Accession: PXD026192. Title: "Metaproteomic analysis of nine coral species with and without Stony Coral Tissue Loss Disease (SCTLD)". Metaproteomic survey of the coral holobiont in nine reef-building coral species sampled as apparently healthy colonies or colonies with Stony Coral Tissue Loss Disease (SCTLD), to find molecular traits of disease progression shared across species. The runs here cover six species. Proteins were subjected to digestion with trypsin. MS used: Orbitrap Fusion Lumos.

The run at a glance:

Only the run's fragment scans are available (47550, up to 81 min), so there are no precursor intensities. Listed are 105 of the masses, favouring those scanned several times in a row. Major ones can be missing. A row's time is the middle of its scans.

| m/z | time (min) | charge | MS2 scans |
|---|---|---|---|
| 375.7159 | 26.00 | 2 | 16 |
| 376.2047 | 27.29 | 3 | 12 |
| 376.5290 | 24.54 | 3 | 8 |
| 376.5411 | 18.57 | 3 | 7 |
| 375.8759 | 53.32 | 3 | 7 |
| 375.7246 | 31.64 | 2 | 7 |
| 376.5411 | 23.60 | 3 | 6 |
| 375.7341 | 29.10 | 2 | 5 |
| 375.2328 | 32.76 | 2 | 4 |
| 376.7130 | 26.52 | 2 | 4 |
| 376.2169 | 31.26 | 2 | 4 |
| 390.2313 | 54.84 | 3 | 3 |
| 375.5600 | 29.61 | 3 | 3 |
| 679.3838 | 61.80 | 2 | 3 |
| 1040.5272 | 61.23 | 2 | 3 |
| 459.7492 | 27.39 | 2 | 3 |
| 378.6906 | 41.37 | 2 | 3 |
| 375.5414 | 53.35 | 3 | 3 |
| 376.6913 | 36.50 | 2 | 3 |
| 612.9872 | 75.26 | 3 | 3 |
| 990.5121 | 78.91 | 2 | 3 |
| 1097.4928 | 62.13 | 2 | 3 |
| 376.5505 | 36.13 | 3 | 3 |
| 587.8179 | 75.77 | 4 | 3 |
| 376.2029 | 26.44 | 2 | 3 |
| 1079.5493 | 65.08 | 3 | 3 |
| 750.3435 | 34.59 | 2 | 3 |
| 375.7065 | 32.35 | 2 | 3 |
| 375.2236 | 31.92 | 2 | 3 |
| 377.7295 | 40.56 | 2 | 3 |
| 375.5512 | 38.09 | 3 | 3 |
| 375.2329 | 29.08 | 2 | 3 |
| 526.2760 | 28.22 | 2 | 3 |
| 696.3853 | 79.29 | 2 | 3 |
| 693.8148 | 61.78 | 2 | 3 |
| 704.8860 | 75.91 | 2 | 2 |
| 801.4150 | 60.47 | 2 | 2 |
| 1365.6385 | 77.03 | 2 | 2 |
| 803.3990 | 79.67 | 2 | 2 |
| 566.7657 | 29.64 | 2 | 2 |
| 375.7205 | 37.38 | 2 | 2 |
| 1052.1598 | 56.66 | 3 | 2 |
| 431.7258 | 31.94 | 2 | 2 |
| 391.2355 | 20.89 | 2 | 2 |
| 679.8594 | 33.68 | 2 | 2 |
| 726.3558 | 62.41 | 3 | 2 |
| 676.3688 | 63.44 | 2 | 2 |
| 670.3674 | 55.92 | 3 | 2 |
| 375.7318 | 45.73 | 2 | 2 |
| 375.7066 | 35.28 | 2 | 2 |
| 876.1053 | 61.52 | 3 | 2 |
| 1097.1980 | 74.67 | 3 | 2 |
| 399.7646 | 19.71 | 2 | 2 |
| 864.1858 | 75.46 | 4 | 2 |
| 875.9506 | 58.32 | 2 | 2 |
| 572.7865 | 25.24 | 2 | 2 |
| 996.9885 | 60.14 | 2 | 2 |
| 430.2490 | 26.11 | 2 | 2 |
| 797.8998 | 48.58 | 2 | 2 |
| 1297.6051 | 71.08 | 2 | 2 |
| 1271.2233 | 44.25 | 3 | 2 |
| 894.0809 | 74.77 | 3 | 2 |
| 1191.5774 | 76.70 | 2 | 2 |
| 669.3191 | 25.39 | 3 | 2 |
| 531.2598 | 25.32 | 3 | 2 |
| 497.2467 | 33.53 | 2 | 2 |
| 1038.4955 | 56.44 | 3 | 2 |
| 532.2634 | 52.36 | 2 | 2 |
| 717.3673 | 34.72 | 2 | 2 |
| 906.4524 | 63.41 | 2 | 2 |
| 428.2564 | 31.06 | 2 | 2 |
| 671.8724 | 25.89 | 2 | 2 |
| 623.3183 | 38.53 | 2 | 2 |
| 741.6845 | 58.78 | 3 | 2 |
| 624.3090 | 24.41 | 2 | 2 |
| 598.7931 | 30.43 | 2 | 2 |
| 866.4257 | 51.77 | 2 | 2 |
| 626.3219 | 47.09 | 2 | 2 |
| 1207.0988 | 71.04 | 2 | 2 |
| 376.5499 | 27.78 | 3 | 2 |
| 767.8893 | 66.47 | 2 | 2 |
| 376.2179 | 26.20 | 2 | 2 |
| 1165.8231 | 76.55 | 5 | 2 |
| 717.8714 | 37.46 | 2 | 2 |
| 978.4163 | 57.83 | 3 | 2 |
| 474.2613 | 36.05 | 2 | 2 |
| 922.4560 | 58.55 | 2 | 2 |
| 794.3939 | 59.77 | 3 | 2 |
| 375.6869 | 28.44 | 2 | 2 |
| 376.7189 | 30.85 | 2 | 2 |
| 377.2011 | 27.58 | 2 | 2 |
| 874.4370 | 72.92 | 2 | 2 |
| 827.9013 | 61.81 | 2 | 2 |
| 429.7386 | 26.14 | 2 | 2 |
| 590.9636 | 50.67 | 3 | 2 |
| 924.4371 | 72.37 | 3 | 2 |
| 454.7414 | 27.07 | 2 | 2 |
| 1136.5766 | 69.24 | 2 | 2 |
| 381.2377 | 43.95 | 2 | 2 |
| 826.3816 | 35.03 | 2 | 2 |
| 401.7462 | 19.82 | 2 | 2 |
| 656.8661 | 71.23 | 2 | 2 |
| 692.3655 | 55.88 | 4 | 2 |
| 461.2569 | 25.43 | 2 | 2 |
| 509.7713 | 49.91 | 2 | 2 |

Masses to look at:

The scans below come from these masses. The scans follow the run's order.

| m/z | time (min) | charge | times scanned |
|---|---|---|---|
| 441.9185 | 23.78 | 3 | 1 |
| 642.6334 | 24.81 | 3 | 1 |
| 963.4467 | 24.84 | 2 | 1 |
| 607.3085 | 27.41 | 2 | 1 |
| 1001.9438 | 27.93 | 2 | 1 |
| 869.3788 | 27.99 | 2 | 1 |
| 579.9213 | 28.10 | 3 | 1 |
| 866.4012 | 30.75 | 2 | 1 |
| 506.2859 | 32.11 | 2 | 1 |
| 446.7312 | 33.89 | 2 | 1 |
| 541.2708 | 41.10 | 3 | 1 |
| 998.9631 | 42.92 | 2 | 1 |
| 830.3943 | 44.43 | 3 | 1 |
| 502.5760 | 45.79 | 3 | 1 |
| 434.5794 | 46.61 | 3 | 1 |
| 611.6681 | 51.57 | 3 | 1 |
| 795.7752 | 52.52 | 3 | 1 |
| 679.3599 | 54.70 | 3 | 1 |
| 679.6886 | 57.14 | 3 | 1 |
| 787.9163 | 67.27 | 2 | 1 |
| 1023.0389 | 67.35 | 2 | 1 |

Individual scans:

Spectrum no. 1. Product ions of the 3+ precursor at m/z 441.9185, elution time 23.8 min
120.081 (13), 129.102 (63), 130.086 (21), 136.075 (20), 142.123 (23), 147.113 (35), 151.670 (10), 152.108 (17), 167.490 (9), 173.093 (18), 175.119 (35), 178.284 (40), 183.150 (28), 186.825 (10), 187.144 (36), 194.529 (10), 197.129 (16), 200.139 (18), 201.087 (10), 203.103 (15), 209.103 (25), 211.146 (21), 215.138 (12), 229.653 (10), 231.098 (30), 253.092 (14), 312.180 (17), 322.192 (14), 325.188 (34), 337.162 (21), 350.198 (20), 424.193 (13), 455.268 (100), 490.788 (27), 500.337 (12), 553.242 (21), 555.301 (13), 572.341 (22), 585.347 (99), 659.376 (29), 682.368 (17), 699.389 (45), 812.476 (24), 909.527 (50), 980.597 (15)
Proposed peptide: LTEAPLNPKANR (prob. 99%)
Peak annotations: int EA-CO (173.093), y1 (175.119), int PL-CO (183.150), a2 (187.144), b2-H2O (197.129), int KA (200.139), int EA (201.087), int TE-CO (203.103), int PL (211.146), b2 (215.138), int TE (231.098), int PLN (325.188), y6^2+ (350.198), y8^2+ (455.268), y9^2+ (490.788), y10^2+ (555.301), y5 (585.347), y6-NH3 (682.368), y6 (699.389), y7 (812.476), y8 (909.527)

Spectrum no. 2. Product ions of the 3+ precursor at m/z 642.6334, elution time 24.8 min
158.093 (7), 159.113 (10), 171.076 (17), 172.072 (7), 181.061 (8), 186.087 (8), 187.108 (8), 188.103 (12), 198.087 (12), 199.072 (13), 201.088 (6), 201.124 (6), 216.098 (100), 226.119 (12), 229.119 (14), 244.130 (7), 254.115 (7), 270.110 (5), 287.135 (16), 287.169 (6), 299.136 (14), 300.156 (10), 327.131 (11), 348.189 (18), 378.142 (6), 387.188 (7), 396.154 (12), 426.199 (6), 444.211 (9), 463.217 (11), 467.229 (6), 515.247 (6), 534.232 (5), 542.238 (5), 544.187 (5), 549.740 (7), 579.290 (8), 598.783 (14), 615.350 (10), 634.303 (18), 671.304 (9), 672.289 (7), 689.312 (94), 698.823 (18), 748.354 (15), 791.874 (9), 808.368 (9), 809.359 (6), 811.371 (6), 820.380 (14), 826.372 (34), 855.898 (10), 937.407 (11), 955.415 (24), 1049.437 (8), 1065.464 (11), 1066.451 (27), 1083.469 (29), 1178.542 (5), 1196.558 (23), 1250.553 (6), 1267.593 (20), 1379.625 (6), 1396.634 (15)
Proposed peptide: none found

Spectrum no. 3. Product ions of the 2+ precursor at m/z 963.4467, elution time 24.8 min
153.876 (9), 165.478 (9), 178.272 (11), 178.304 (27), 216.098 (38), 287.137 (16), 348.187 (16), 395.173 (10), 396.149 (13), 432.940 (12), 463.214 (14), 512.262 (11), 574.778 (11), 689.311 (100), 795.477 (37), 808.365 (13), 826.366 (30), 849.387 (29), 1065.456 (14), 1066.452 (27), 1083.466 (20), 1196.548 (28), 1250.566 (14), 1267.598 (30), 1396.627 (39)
Proposed peptide: not identified

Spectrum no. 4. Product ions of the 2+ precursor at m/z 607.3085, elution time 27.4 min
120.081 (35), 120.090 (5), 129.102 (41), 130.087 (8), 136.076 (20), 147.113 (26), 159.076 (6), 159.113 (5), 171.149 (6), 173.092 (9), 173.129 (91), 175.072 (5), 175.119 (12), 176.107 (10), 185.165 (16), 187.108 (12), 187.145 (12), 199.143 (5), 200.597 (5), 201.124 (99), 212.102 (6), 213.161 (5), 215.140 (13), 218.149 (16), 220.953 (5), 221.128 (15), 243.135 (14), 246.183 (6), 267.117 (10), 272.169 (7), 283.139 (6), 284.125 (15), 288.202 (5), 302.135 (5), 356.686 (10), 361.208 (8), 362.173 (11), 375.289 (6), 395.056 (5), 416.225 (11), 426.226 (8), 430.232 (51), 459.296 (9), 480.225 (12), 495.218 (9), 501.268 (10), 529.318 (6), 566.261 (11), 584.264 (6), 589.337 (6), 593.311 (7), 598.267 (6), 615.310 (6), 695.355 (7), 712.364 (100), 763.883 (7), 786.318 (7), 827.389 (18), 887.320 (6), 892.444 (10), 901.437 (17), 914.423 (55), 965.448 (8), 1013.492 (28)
Proposed peptide: SLVSDPNAPN[+0.9840]AK (prob. 98%)
Peak annotations: y1-H2O (129.102), y1-NH3 (130.087), y1 (147.113), int VS-CO (159.113), a2 (173.129), int LV-CO (185.165), int VS (187.108), b2 (201.124), int PN (212.102), int LV (213.161), y2 (218.149), int PNA (283.139), int APN[+0.9840] (284.125), int VSD (302.135), y7^2+ (356.686), y4 (430.232), int PNAPN[+0.9840] (495.218), y5 (501.268), int PNAPN[+0.9840]A (566.261), y6 (615.310), y7 (712.364), y8 (827.389), y9 (914.423), y10 (1013.492)

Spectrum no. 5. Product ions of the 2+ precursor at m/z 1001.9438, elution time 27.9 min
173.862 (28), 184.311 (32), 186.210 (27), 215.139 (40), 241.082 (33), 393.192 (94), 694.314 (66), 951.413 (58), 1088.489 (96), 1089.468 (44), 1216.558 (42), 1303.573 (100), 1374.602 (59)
Proposed peptide: ELEEQASQHEQSVN[+0.9840]SMR (prob. 90%)
Peak annotations: a2 (215.139), y3 (393.192), y6 (694.314), y8 (951.413), y9 (1088.489), y10 (1216.558), y11 (1303.573), y12 (1374.602)

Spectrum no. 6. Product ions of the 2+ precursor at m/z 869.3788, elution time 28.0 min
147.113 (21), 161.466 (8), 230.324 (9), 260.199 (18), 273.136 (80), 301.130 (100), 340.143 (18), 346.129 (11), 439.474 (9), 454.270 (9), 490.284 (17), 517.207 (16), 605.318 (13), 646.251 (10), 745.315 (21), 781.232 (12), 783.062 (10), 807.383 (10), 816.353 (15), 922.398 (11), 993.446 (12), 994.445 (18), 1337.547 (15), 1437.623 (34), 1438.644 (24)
Proposed peptide: HYTDEVADSDDETIK (prob. 99%)
Peak annotations: y1 (147.113), y2 (260.199), a2 (273.136), b2 (301.130), y4 (490.284), b4 (517.207), y5 (605.318), b5 (646.251), b6 (745.315), y7 (807.383), b7 (816.353), y8 (922.398), y9 (993.446), y13 (1437.623)

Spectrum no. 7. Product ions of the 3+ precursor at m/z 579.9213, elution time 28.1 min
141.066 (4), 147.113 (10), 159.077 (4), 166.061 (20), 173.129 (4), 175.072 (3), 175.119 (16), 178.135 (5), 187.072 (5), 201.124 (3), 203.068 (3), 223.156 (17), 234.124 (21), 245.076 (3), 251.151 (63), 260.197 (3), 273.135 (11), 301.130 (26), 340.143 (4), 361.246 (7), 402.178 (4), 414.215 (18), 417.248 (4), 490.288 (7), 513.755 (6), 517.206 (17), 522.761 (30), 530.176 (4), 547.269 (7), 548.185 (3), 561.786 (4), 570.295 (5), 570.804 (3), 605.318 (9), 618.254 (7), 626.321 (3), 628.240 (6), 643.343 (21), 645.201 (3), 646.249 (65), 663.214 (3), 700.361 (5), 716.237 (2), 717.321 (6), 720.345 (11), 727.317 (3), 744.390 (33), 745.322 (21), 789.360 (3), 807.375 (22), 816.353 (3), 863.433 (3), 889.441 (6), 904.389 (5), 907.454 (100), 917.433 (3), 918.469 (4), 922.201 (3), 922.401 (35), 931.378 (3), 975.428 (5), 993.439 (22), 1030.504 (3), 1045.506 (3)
Same neutral mass as scan 6, in a different charge state and at about the same time. The peaks in common include that scan's b7, y1, y2, y4, y5, y7, y8 and y9.
Proposed peptide: HYTDEVADSDDETIK (prob. 99%)
Peak annotations: y1 (147.113), y2 (260.197), a2 (273.135), b2 (301.130), y3 (361.246), b3 (402.178), y4 (490.288), b4 (517.206), y5 (605.318), a5 (618.254), b5-H2O (628.240), b5 (646.249), a6 (717.321), y6 (720.345), b6 (745.322), y7-H2O (789.360), y7 (807.375), b7 (816.353), y8-H2O (904.389), y8 (922.401), b8 (931.378), y9-H2O (975.428), y9 (993.439)

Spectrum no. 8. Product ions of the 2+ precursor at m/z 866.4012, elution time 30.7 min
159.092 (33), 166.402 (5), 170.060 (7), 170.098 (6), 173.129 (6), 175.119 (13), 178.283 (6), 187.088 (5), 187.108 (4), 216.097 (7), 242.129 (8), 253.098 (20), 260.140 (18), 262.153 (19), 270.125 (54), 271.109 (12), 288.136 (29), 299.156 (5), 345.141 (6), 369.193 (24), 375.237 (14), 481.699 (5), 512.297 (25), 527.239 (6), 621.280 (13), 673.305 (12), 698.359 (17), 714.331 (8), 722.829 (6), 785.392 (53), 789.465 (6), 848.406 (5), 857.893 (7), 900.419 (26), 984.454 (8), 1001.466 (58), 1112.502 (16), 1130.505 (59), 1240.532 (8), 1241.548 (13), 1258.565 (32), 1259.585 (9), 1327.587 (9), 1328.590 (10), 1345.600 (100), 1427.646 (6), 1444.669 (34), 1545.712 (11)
Proposed peptide: WTVSQETDSGEHLSR (prob. 99%)
Peak annotations: Imm-W (159.092), y1 (175.119), int VS (187.108), int SQ (216.097), a2 (260.140), y2 (262.153), b2-H2O (270.125), b2 (288.136), int SQE (345.141), b3-H2O (369.193), y3 (375.237), y4 (512.297), y11-NH3^2+ (621.280), y12^2+ (673.305), y6 (698.359), y13-NH3^2+ (714.331), y13^2+ (722.829), y7 (785.392), parent-NH3^2+ (857.893), y8 (900.419), y9 (1001.466), y10-H2O (1112.502), y10 (1130.505), y11-NH3 (1241.548), y11 (1258.565), y12-H2O (1327.587), y12-NH3 (1328.590), y12 (1345.600), y13-NH3 (1427.646), y13 (1444.669), y14 (1545.712)

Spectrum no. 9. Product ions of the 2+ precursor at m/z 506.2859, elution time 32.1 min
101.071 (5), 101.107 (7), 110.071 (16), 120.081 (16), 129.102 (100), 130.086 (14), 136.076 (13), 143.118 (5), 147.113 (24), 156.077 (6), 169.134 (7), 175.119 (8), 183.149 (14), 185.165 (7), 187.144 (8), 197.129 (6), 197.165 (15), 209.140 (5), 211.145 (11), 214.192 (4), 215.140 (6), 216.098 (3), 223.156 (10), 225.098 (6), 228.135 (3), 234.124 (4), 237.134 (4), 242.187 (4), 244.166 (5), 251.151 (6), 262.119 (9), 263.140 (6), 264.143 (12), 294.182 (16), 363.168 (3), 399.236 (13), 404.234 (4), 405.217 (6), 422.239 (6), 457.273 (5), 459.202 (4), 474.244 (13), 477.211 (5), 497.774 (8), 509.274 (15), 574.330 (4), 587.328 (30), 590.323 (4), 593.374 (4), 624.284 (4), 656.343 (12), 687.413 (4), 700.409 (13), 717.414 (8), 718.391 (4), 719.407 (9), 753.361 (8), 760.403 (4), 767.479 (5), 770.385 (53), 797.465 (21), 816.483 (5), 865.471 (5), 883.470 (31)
Proposed peptide: KINFSQFK (prob. 99%)
Peak annotations: Imm-Q (101.071), a1 (101.107), Imm-F (120.081), y1-H2O (129.102), y1-NH3 (130.086), y1 (147.113), a2 (214.192), b2 (242.187), y2 (294.182), int FSQ (363.168), y3-NH3 (405.217), y3 (422.239), int NFSQ (477.211), parent-NH3^2+ (497.774), y4 (509.274), y5 (656.343), b6 (718.391), y6-NH3 (753.361), y6 (770.385), y7 (883.470)

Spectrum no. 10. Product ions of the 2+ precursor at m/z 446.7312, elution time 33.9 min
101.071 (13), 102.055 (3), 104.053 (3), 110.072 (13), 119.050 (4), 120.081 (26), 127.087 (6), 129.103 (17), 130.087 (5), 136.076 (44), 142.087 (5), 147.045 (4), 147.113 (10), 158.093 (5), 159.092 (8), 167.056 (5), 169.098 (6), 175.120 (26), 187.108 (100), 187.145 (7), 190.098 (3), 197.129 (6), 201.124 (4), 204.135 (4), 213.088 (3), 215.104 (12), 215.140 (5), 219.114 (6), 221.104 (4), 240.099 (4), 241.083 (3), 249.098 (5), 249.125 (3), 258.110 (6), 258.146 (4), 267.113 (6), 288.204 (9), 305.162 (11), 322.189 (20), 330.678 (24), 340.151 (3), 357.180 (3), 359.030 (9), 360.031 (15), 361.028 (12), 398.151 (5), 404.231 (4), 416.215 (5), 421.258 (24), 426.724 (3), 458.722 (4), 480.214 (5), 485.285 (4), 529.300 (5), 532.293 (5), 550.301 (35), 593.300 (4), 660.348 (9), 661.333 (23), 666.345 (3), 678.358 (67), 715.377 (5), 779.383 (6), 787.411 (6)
Proposed peptide: DVQEVFR (prob. 90%)
Peak annotations: Imm-Q (101.071), Imm-E (102.055), Imm-F (120.081), y1-NH3 (158.093), y1 (175.120), a2 (187.108), b2 (215.104), int QE-H2O (240.099), int QE (258.110), y2-NH3 (305.162), y2 (322.189), y5-H2O^2+ (330.678), int VQE (357.180), y3-NH3 (404.231), y3 (421.258), y4-H2O (532.293), y4 (550.301), y5-H2O (660.348), y5-NH3 (661.333), y5 (678.358)

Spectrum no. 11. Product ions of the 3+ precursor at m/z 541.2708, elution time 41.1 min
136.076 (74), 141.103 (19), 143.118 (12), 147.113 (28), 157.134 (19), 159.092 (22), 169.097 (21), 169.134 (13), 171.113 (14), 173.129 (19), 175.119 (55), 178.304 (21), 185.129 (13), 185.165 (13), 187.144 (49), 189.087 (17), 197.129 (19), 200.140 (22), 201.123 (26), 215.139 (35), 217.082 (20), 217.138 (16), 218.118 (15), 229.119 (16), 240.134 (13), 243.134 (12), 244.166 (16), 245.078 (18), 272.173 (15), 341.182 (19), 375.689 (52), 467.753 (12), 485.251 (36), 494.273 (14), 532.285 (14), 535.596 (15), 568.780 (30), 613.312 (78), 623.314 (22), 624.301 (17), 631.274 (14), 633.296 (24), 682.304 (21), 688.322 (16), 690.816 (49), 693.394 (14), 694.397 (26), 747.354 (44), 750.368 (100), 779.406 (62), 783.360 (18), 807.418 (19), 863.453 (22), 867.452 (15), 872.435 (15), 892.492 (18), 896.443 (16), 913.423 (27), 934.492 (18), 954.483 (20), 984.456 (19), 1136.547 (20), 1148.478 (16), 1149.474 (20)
Proposed peptide: KLDESN[+0.9840]ALHQFYR (prob. 98%)
Peak annotations: Imm-Y (136.076), int AL-CO (157.134), y1 (175.119), int AL (185.129), int ES-CO (189.087), int LD-CO (201.123), int ES (217.082), int LD (229.119), int DE (245.078), y5^2+ (375.689), y7^2+ (467.753), y3 (485.251), parent-NH3^3+ (535.596), y9^2+ (568.780), y4 (613.312), y10-H2O^2+ (624.301), y10^2+ (633.296), y11-NH3^2+ (682.304), b6 (688.322), y11^2+ (690.816), y12^2+ (747.354), y5 (750.368), y6 (863.453), b8 (872.435), y7 (934.492), y9 (1136.547)

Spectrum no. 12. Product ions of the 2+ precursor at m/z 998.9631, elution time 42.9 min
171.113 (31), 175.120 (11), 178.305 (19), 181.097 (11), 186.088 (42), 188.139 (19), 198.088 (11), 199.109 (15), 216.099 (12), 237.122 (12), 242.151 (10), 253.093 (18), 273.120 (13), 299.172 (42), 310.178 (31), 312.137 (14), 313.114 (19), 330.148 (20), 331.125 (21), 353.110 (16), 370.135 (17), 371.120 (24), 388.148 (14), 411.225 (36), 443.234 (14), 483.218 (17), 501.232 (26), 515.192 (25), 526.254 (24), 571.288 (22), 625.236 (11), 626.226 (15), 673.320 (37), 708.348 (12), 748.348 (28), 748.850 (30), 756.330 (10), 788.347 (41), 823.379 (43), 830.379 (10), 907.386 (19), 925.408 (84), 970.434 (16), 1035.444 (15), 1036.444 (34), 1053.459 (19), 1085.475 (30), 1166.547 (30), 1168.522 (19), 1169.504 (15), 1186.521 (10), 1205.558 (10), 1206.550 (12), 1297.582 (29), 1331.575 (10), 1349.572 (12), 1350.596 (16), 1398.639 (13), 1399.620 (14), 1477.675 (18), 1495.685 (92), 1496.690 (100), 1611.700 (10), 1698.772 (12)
Proposed peptide: LGQSDPTMLEHDFDTYK (prob. 90%)
Peak annotations: b2 (171.113), int GQS (273.120), b3 (299.172), y2 (310.178), int PTM-H2O (312.137), int QSD-H2O (313.114), int PTM (330.148), int QSD (331.125), int GQSD (388.148), y3 (411.225), int PTML (443.234), b5-H2O (483.218), b5 (501.232), int HDFD (515.192), y4 (526.254), y5 (673.320), y12^2+ (748.850), y6 (788.347), b8 (830.379), y7-H2O (907.386), y7 (925.408), y8-H2O (1036.444), y11 (1399.620), y12 (1496.690), y13 (1611.700)

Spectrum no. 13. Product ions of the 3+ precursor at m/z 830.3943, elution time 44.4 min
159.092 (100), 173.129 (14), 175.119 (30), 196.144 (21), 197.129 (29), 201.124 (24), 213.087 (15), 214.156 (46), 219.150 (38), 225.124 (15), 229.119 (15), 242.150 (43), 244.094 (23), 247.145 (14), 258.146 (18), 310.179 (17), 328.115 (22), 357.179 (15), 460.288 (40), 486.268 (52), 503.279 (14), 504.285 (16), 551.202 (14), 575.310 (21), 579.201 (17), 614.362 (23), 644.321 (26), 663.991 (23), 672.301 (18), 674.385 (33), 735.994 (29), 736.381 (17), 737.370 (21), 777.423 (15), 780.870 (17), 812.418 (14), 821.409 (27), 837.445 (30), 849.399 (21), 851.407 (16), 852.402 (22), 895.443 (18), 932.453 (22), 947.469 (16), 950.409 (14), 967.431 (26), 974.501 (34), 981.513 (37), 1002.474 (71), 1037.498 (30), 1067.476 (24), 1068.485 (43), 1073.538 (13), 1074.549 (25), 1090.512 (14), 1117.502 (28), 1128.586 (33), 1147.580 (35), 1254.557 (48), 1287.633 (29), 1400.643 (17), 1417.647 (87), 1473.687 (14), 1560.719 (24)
Proposed peptide: FVDGLM[+15.9949]IHSGEPTN[+0.9840]HYVDTAIR (prob. 95%)
Peak annotations: y1 (175.119), a2 (219.150), b2 (247.145), y4 (460.288), y5 (575.310), y11^2+ (644.321), y6 (674.385), y14^2+ (780.870), y7 (837.445), y15^2+ (849.399), y8 (974.501), y11 (1287.633), b13 (1400.643), y13 (1473.687), y14 (1560.719)

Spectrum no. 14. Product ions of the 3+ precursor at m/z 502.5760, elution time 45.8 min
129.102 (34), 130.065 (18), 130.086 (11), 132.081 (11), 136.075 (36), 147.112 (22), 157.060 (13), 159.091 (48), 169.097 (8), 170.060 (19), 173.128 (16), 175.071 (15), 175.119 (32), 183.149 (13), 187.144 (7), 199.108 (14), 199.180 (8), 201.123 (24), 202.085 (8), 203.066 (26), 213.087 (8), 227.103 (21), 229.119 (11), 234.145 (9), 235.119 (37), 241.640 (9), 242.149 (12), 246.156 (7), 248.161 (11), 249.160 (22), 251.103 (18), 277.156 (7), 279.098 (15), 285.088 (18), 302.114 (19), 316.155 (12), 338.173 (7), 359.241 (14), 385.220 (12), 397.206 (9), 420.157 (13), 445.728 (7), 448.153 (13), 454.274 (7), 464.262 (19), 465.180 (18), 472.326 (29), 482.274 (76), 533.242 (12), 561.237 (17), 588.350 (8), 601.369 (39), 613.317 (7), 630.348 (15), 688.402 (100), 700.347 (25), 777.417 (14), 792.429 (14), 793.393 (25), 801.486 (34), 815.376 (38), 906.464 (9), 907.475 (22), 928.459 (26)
Proposed peptide: WDYILDSMPHTK (prob. 99%)
Peak annotations: y1-H2O (129.102), y1-NH3 (130.086), Imm-Y (136.075), y1 (147.112), Imm-W (159.091), y4^2+ (241.640), y2 (248.161), b2 (302.114), y3 (385.220), y4-H2O (464.262), b3 (465.180), y4 (482.274), y5 (613.317), y6 (700.347), y7 (815.376), y8 (928.459)

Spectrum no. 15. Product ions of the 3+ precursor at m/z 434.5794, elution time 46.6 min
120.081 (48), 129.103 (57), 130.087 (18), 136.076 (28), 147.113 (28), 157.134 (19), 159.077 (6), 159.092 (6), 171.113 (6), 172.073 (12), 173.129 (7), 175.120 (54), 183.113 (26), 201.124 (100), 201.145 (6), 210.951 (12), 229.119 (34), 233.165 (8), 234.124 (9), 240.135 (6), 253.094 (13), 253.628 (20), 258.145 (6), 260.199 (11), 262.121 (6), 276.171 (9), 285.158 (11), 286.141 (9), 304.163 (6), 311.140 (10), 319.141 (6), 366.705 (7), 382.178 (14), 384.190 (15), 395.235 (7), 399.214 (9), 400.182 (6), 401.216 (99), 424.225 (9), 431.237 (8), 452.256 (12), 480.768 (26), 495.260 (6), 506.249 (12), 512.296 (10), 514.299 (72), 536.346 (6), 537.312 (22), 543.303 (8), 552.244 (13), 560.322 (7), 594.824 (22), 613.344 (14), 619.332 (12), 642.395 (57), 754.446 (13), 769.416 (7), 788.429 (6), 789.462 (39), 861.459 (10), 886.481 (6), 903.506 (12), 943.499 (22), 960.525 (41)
Proposed peptide: IDLGNFKLPER (prob. 99%)
Peak annotations: Imm-F (120.081), int LG (171.113), int GN (172.073), y1 (175.120), a2 (201.124), b2 (229.119), int NF-CO (234.124), int NF (262.121), int FK (276.171), int LGN (285.158), int DLG (286.141), y2 (304.163), int GNF (319.141), y3-NH3 (384.190), y6^2+ (395.235), int DLGN (400.182), y3 (401.216), y7^2+ (452.256), y8^2+ (480.768), b5-H2O (495.260), y4 (514.299), y9^2+ (537.312), y10^2+ (594.824), y5 (642.395), b7 (788.429), y6 (789.462), y7-NH3 (886.481), y7 (903.506), y8-NH3 (943.499), y8 (960.525)

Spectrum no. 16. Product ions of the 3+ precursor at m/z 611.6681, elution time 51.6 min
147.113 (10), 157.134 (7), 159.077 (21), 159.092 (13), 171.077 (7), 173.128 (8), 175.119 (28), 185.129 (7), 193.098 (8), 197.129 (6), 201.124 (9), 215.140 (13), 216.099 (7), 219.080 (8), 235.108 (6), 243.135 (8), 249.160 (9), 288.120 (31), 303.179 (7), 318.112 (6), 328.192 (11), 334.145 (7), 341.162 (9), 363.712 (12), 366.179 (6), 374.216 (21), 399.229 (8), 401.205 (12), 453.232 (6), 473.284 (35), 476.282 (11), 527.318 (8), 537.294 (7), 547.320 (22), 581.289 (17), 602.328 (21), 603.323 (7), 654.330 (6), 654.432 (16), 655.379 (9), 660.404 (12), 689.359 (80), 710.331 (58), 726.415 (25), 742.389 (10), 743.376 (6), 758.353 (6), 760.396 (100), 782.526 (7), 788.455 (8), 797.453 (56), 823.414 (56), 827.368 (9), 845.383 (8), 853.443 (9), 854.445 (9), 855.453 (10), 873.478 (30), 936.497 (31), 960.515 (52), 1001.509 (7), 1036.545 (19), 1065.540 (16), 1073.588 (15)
Proposed peptide: KADVIQAAYLASEVAQR (prob. 99%)
Peak annotations: int LA-CO (157.134), y1 (175.119), int LA (185.129), int AY (235.108), y2 (303.179), b6^2+ (328.192), b7^2+ (363.712), y3 (374.216), b8^2+ (399.229), y4 (473.284), b5 (527.318), y5 (602.328), b6 (655.379), y6 (689.359), b7 (726.415), y7-H2O (742.389), y7-NH3 (743.376), y7 (760.396), b8 (797.453), y8 (873.478), b9 (960.515), y9 (1036.545)
Probably co-isolated: SAELIEQFMR, charge 2, m/z 612.31; its peaks: b2 (159.077), b3 (288.120), b4 (401.205), y3 (453.232), y4 (581.289), y5 (710.331), y6 (823.414), y7 (936.497), y8 (1065.540)

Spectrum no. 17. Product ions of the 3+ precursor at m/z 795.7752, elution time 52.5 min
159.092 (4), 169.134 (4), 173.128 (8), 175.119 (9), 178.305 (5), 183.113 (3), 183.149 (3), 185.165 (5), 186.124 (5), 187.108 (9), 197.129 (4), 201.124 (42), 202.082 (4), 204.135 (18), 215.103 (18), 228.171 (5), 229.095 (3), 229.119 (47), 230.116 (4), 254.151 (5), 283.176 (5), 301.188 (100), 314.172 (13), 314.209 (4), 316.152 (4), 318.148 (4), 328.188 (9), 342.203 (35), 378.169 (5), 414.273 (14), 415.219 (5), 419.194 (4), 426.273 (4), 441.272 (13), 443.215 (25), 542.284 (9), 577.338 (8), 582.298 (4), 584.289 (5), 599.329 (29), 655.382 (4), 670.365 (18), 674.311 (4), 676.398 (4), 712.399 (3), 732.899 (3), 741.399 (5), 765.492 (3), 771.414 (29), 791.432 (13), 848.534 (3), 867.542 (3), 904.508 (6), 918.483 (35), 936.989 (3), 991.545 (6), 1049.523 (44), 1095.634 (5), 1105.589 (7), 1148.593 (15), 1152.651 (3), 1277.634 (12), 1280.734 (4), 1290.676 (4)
Proposed peptide: DLLVKPVTTQGQNSIDVYLPGK (prob. 99%)
Peak annotations: int PV-CO (169.134), y2-H2O (186.124), y2-NH3 (187.108), int PV (197.129), a2 (201.124), int NS (202.082), y2 (204.135), int DV (215.103), int VK (228.171), b2 (229.119), y3-H2O (283.176), y3 (301.188), a3 (314.209), int SID (316.152), int IDV (328.188), b3 (342.203), int DVY (378.169), y4 (414.273), int SIDV (415.219), int KPVT (426.273), b4 (441.272), y5 (577.338), y6 (676.398), b14-NH3^2+ (732.899), b14^2+ (741.399), b7 (765.492), y7 (791.432), b8-H2O (848.534), y8 (904.508), y9 (991.545), b10 (1095.634), y10 (1105.589), b11 (1152.651), b12 (1280.734), y12 (1290.676)

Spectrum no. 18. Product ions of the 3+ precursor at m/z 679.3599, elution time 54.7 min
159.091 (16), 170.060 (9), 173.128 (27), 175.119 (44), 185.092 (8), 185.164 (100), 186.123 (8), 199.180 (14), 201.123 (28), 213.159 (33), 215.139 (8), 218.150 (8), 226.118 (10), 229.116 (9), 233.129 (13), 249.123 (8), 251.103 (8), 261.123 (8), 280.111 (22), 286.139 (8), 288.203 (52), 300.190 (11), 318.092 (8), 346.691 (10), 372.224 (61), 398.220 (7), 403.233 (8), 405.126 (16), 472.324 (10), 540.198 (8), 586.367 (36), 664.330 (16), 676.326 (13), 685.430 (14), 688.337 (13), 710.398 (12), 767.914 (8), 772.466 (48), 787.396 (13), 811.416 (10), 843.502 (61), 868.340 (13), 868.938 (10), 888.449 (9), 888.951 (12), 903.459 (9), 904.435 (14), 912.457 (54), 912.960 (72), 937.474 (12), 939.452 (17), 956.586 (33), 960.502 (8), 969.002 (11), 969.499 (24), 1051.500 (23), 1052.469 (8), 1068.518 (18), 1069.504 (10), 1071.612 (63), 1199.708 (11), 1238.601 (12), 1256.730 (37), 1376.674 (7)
Proposed peptide: VLSSDDYGKDLASVNALLR (prob. 99%)
Peak annotations: int LS-CO (173.128), y1 (175.119), a2 (185.164), int GK (186.123), int LS (201.123), b2 (213.159), int DL (229.116), y2 (288.203), b3 (300.190), int SDD (318.092), int SSDD (405.126), y4 (472.324), y5 (586.367), b13^2+ (676.326), y6 (685.430), y13^2+ (710.398), y14^2+ (767.914), y7 (772.466), y8 (843.502), y16^2+ (868.938), y17-H2O^2+ (903.459), y17^2+ (912.457), y17^2+ M+1 (912.960), y9 (956.586), y18^2+ (969.002), y18^2+ M+1 (969.499), y10 (1071.612), y11 (1199.708), y12 (1256.730)

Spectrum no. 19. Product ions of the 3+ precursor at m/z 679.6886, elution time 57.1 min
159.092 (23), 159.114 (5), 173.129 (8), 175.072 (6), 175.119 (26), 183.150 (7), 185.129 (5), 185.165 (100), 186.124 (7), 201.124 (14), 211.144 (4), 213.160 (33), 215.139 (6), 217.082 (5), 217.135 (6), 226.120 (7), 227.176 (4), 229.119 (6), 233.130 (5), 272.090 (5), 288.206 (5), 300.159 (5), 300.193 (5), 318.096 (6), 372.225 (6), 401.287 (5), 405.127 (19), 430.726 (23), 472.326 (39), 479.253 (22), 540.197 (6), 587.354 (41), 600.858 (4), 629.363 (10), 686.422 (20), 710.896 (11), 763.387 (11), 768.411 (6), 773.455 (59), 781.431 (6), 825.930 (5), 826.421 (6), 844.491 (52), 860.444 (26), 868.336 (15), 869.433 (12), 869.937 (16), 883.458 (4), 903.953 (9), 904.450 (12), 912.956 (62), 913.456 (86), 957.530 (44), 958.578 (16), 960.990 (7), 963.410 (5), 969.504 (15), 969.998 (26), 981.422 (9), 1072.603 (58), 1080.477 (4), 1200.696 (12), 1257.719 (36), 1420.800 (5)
Relative to scan 18, this peptide measures about 0.99 Da heavier. The peaks in common include scan 18's b2, b3, y1, y2 and y4. Moved by the same mass: that scan's y5 to 587.354, y6 to 686.422, y7 to 773.455, y8 to 844.491, y10 to 1072.603.
Proposed peptide: VLSSDDYGKDLASVN[+0.9840]ALLR (prob. 99%)
Peak annotations: int LS-CO (173.129), int SS (175.072), y1 (175.119), int LA (185.129), a2 (185.165), int GK (186.124), int LS (201.124), b2 (213.160), int LL (227.176), int DL (229.119), y2 (288.206), b3 (300.193), int SDD (318.096), y3 (401.287), int SSDD (405.127), y4 (472.326), y5 (587.354), y11^2+ (600.858), y12^2+ (629.363), y6 (686.422), y13^2+ (710.896), y14^2+ (768.411), y7 (773.455), y15^2+ (825.930), y8 (844.491), y16^2+ (869.433), y16^2+ M+1 (869.937), y17-H2O^2+ (903.953), y17-NH3^2+ (904.450), y17^2+ (912.956), y17^2+ M+1 (913.456), y18-NH3^2+ (960.990), y18^2+ (969.504), y18^2+ M+1 (969.998), y10 (1072.603), y11 (1200.696), y12 (1257.719)

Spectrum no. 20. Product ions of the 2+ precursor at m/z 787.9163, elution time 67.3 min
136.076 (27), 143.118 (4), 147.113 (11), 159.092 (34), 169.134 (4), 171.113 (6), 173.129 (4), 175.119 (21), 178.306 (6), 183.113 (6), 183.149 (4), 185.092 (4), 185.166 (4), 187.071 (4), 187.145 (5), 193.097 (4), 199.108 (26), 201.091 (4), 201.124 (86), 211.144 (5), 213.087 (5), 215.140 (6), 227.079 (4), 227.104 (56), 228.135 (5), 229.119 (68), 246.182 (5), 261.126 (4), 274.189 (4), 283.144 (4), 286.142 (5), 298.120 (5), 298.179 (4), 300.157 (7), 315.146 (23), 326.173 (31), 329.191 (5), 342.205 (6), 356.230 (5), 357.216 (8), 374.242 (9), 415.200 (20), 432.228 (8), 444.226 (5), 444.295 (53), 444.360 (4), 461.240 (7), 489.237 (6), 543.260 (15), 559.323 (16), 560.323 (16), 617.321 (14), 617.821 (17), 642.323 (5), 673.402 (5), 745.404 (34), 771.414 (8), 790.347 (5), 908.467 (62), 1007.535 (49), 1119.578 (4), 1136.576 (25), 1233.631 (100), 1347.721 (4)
Proposed peptide: DILPEVYWN[+0.9840]GLVR (prob. 99%)
Peak annotations: Imm-Y (136.076), int GL-CO (143.118), Imm-W (159.092), int GL (171.113), y1 (175.119), int LP-CO (183.149), int PE-CO (199.108), a2 (201.124), int LP (211.144), int PE (227.104), b2 (229.119), y2 (274.189), int N[+0.9840]GL (286.142), int PEV (326.173), b3 (342.205), y4 (444.295), int PEVY (489.237), y5 (559.323), y10^2+ (617.321), y10^2+ M+1 (617.821), y6 (745.404), int PEVYWN[+0.9840] (790.347), y7 (908.467), y8 (1007.535), y9 (1136.576), y10 (1233.631)

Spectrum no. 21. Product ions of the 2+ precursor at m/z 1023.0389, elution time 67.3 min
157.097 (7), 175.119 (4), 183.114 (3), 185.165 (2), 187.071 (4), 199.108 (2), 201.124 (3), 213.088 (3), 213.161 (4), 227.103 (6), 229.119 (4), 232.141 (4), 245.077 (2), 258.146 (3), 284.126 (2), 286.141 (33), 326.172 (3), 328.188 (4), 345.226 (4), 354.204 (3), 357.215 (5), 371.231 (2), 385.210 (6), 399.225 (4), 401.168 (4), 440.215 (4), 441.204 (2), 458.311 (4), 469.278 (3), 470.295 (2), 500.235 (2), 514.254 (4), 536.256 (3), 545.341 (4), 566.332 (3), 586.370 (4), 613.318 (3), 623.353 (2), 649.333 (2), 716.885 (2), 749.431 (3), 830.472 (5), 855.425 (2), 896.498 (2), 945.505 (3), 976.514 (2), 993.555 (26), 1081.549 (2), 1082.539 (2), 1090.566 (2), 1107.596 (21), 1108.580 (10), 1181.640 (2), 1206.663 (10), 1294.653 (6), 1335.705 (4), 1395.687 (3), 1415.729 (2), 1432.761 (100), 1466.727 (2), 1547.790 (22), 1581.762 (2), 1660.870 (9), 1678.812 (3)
Proposed peptide: unidentified

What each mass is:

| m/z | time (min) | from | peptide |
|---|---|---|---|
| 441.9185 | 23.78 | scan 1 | LTEAPLNPKANR |
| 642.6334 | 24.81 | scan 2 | unknown |
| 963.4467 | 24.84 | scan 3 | unknown |
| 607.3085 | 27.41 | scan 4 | SLVSDPNAPN[+0.9840]AK |
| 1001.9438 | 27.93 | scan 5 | ELEEQASQHEQSVN[+0.9840]SMR |
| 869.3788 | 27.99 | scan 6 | HYTDEVADSDDETIK |
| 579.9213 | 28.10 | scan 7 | HYTDEVADSDDETIK |
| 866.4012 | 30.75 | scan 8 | WTVSQETDSGEHLSR |
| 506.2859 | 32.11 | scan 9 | KINFSQFK |
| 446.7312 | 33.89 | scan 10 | DVQEVFR |
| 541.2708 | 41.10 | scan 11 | KLDESN[+0.9840]ALHQFYR |
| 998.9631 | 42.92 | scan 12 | LGQSDPTMLEHDFDTYK |
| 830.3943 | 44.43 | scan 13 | FVDGLM[+15.9949]IHSGEPTN[+0.9840]HYVDTAIR |
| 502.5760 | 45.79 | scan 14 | WDYILDSMPHTK |
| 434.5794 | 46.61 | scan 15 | IDLGNFKLPER |
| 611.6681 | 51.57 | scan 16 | KADVIQAAYLASEVAQR |
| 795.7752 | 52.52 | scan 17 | DLLVKPVTTQGQNSIDVYLPGK |
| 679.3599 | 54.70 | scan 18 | VLSSDDYGKDLASVNALLR |
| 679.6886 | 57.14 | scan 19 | VLSSDDYGKDLASVN[+0.9840]ALLR |
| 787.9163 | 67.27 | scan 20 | DILPEVYWN[+0.9840]GLVR |
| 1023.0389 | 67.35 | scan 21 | unknown |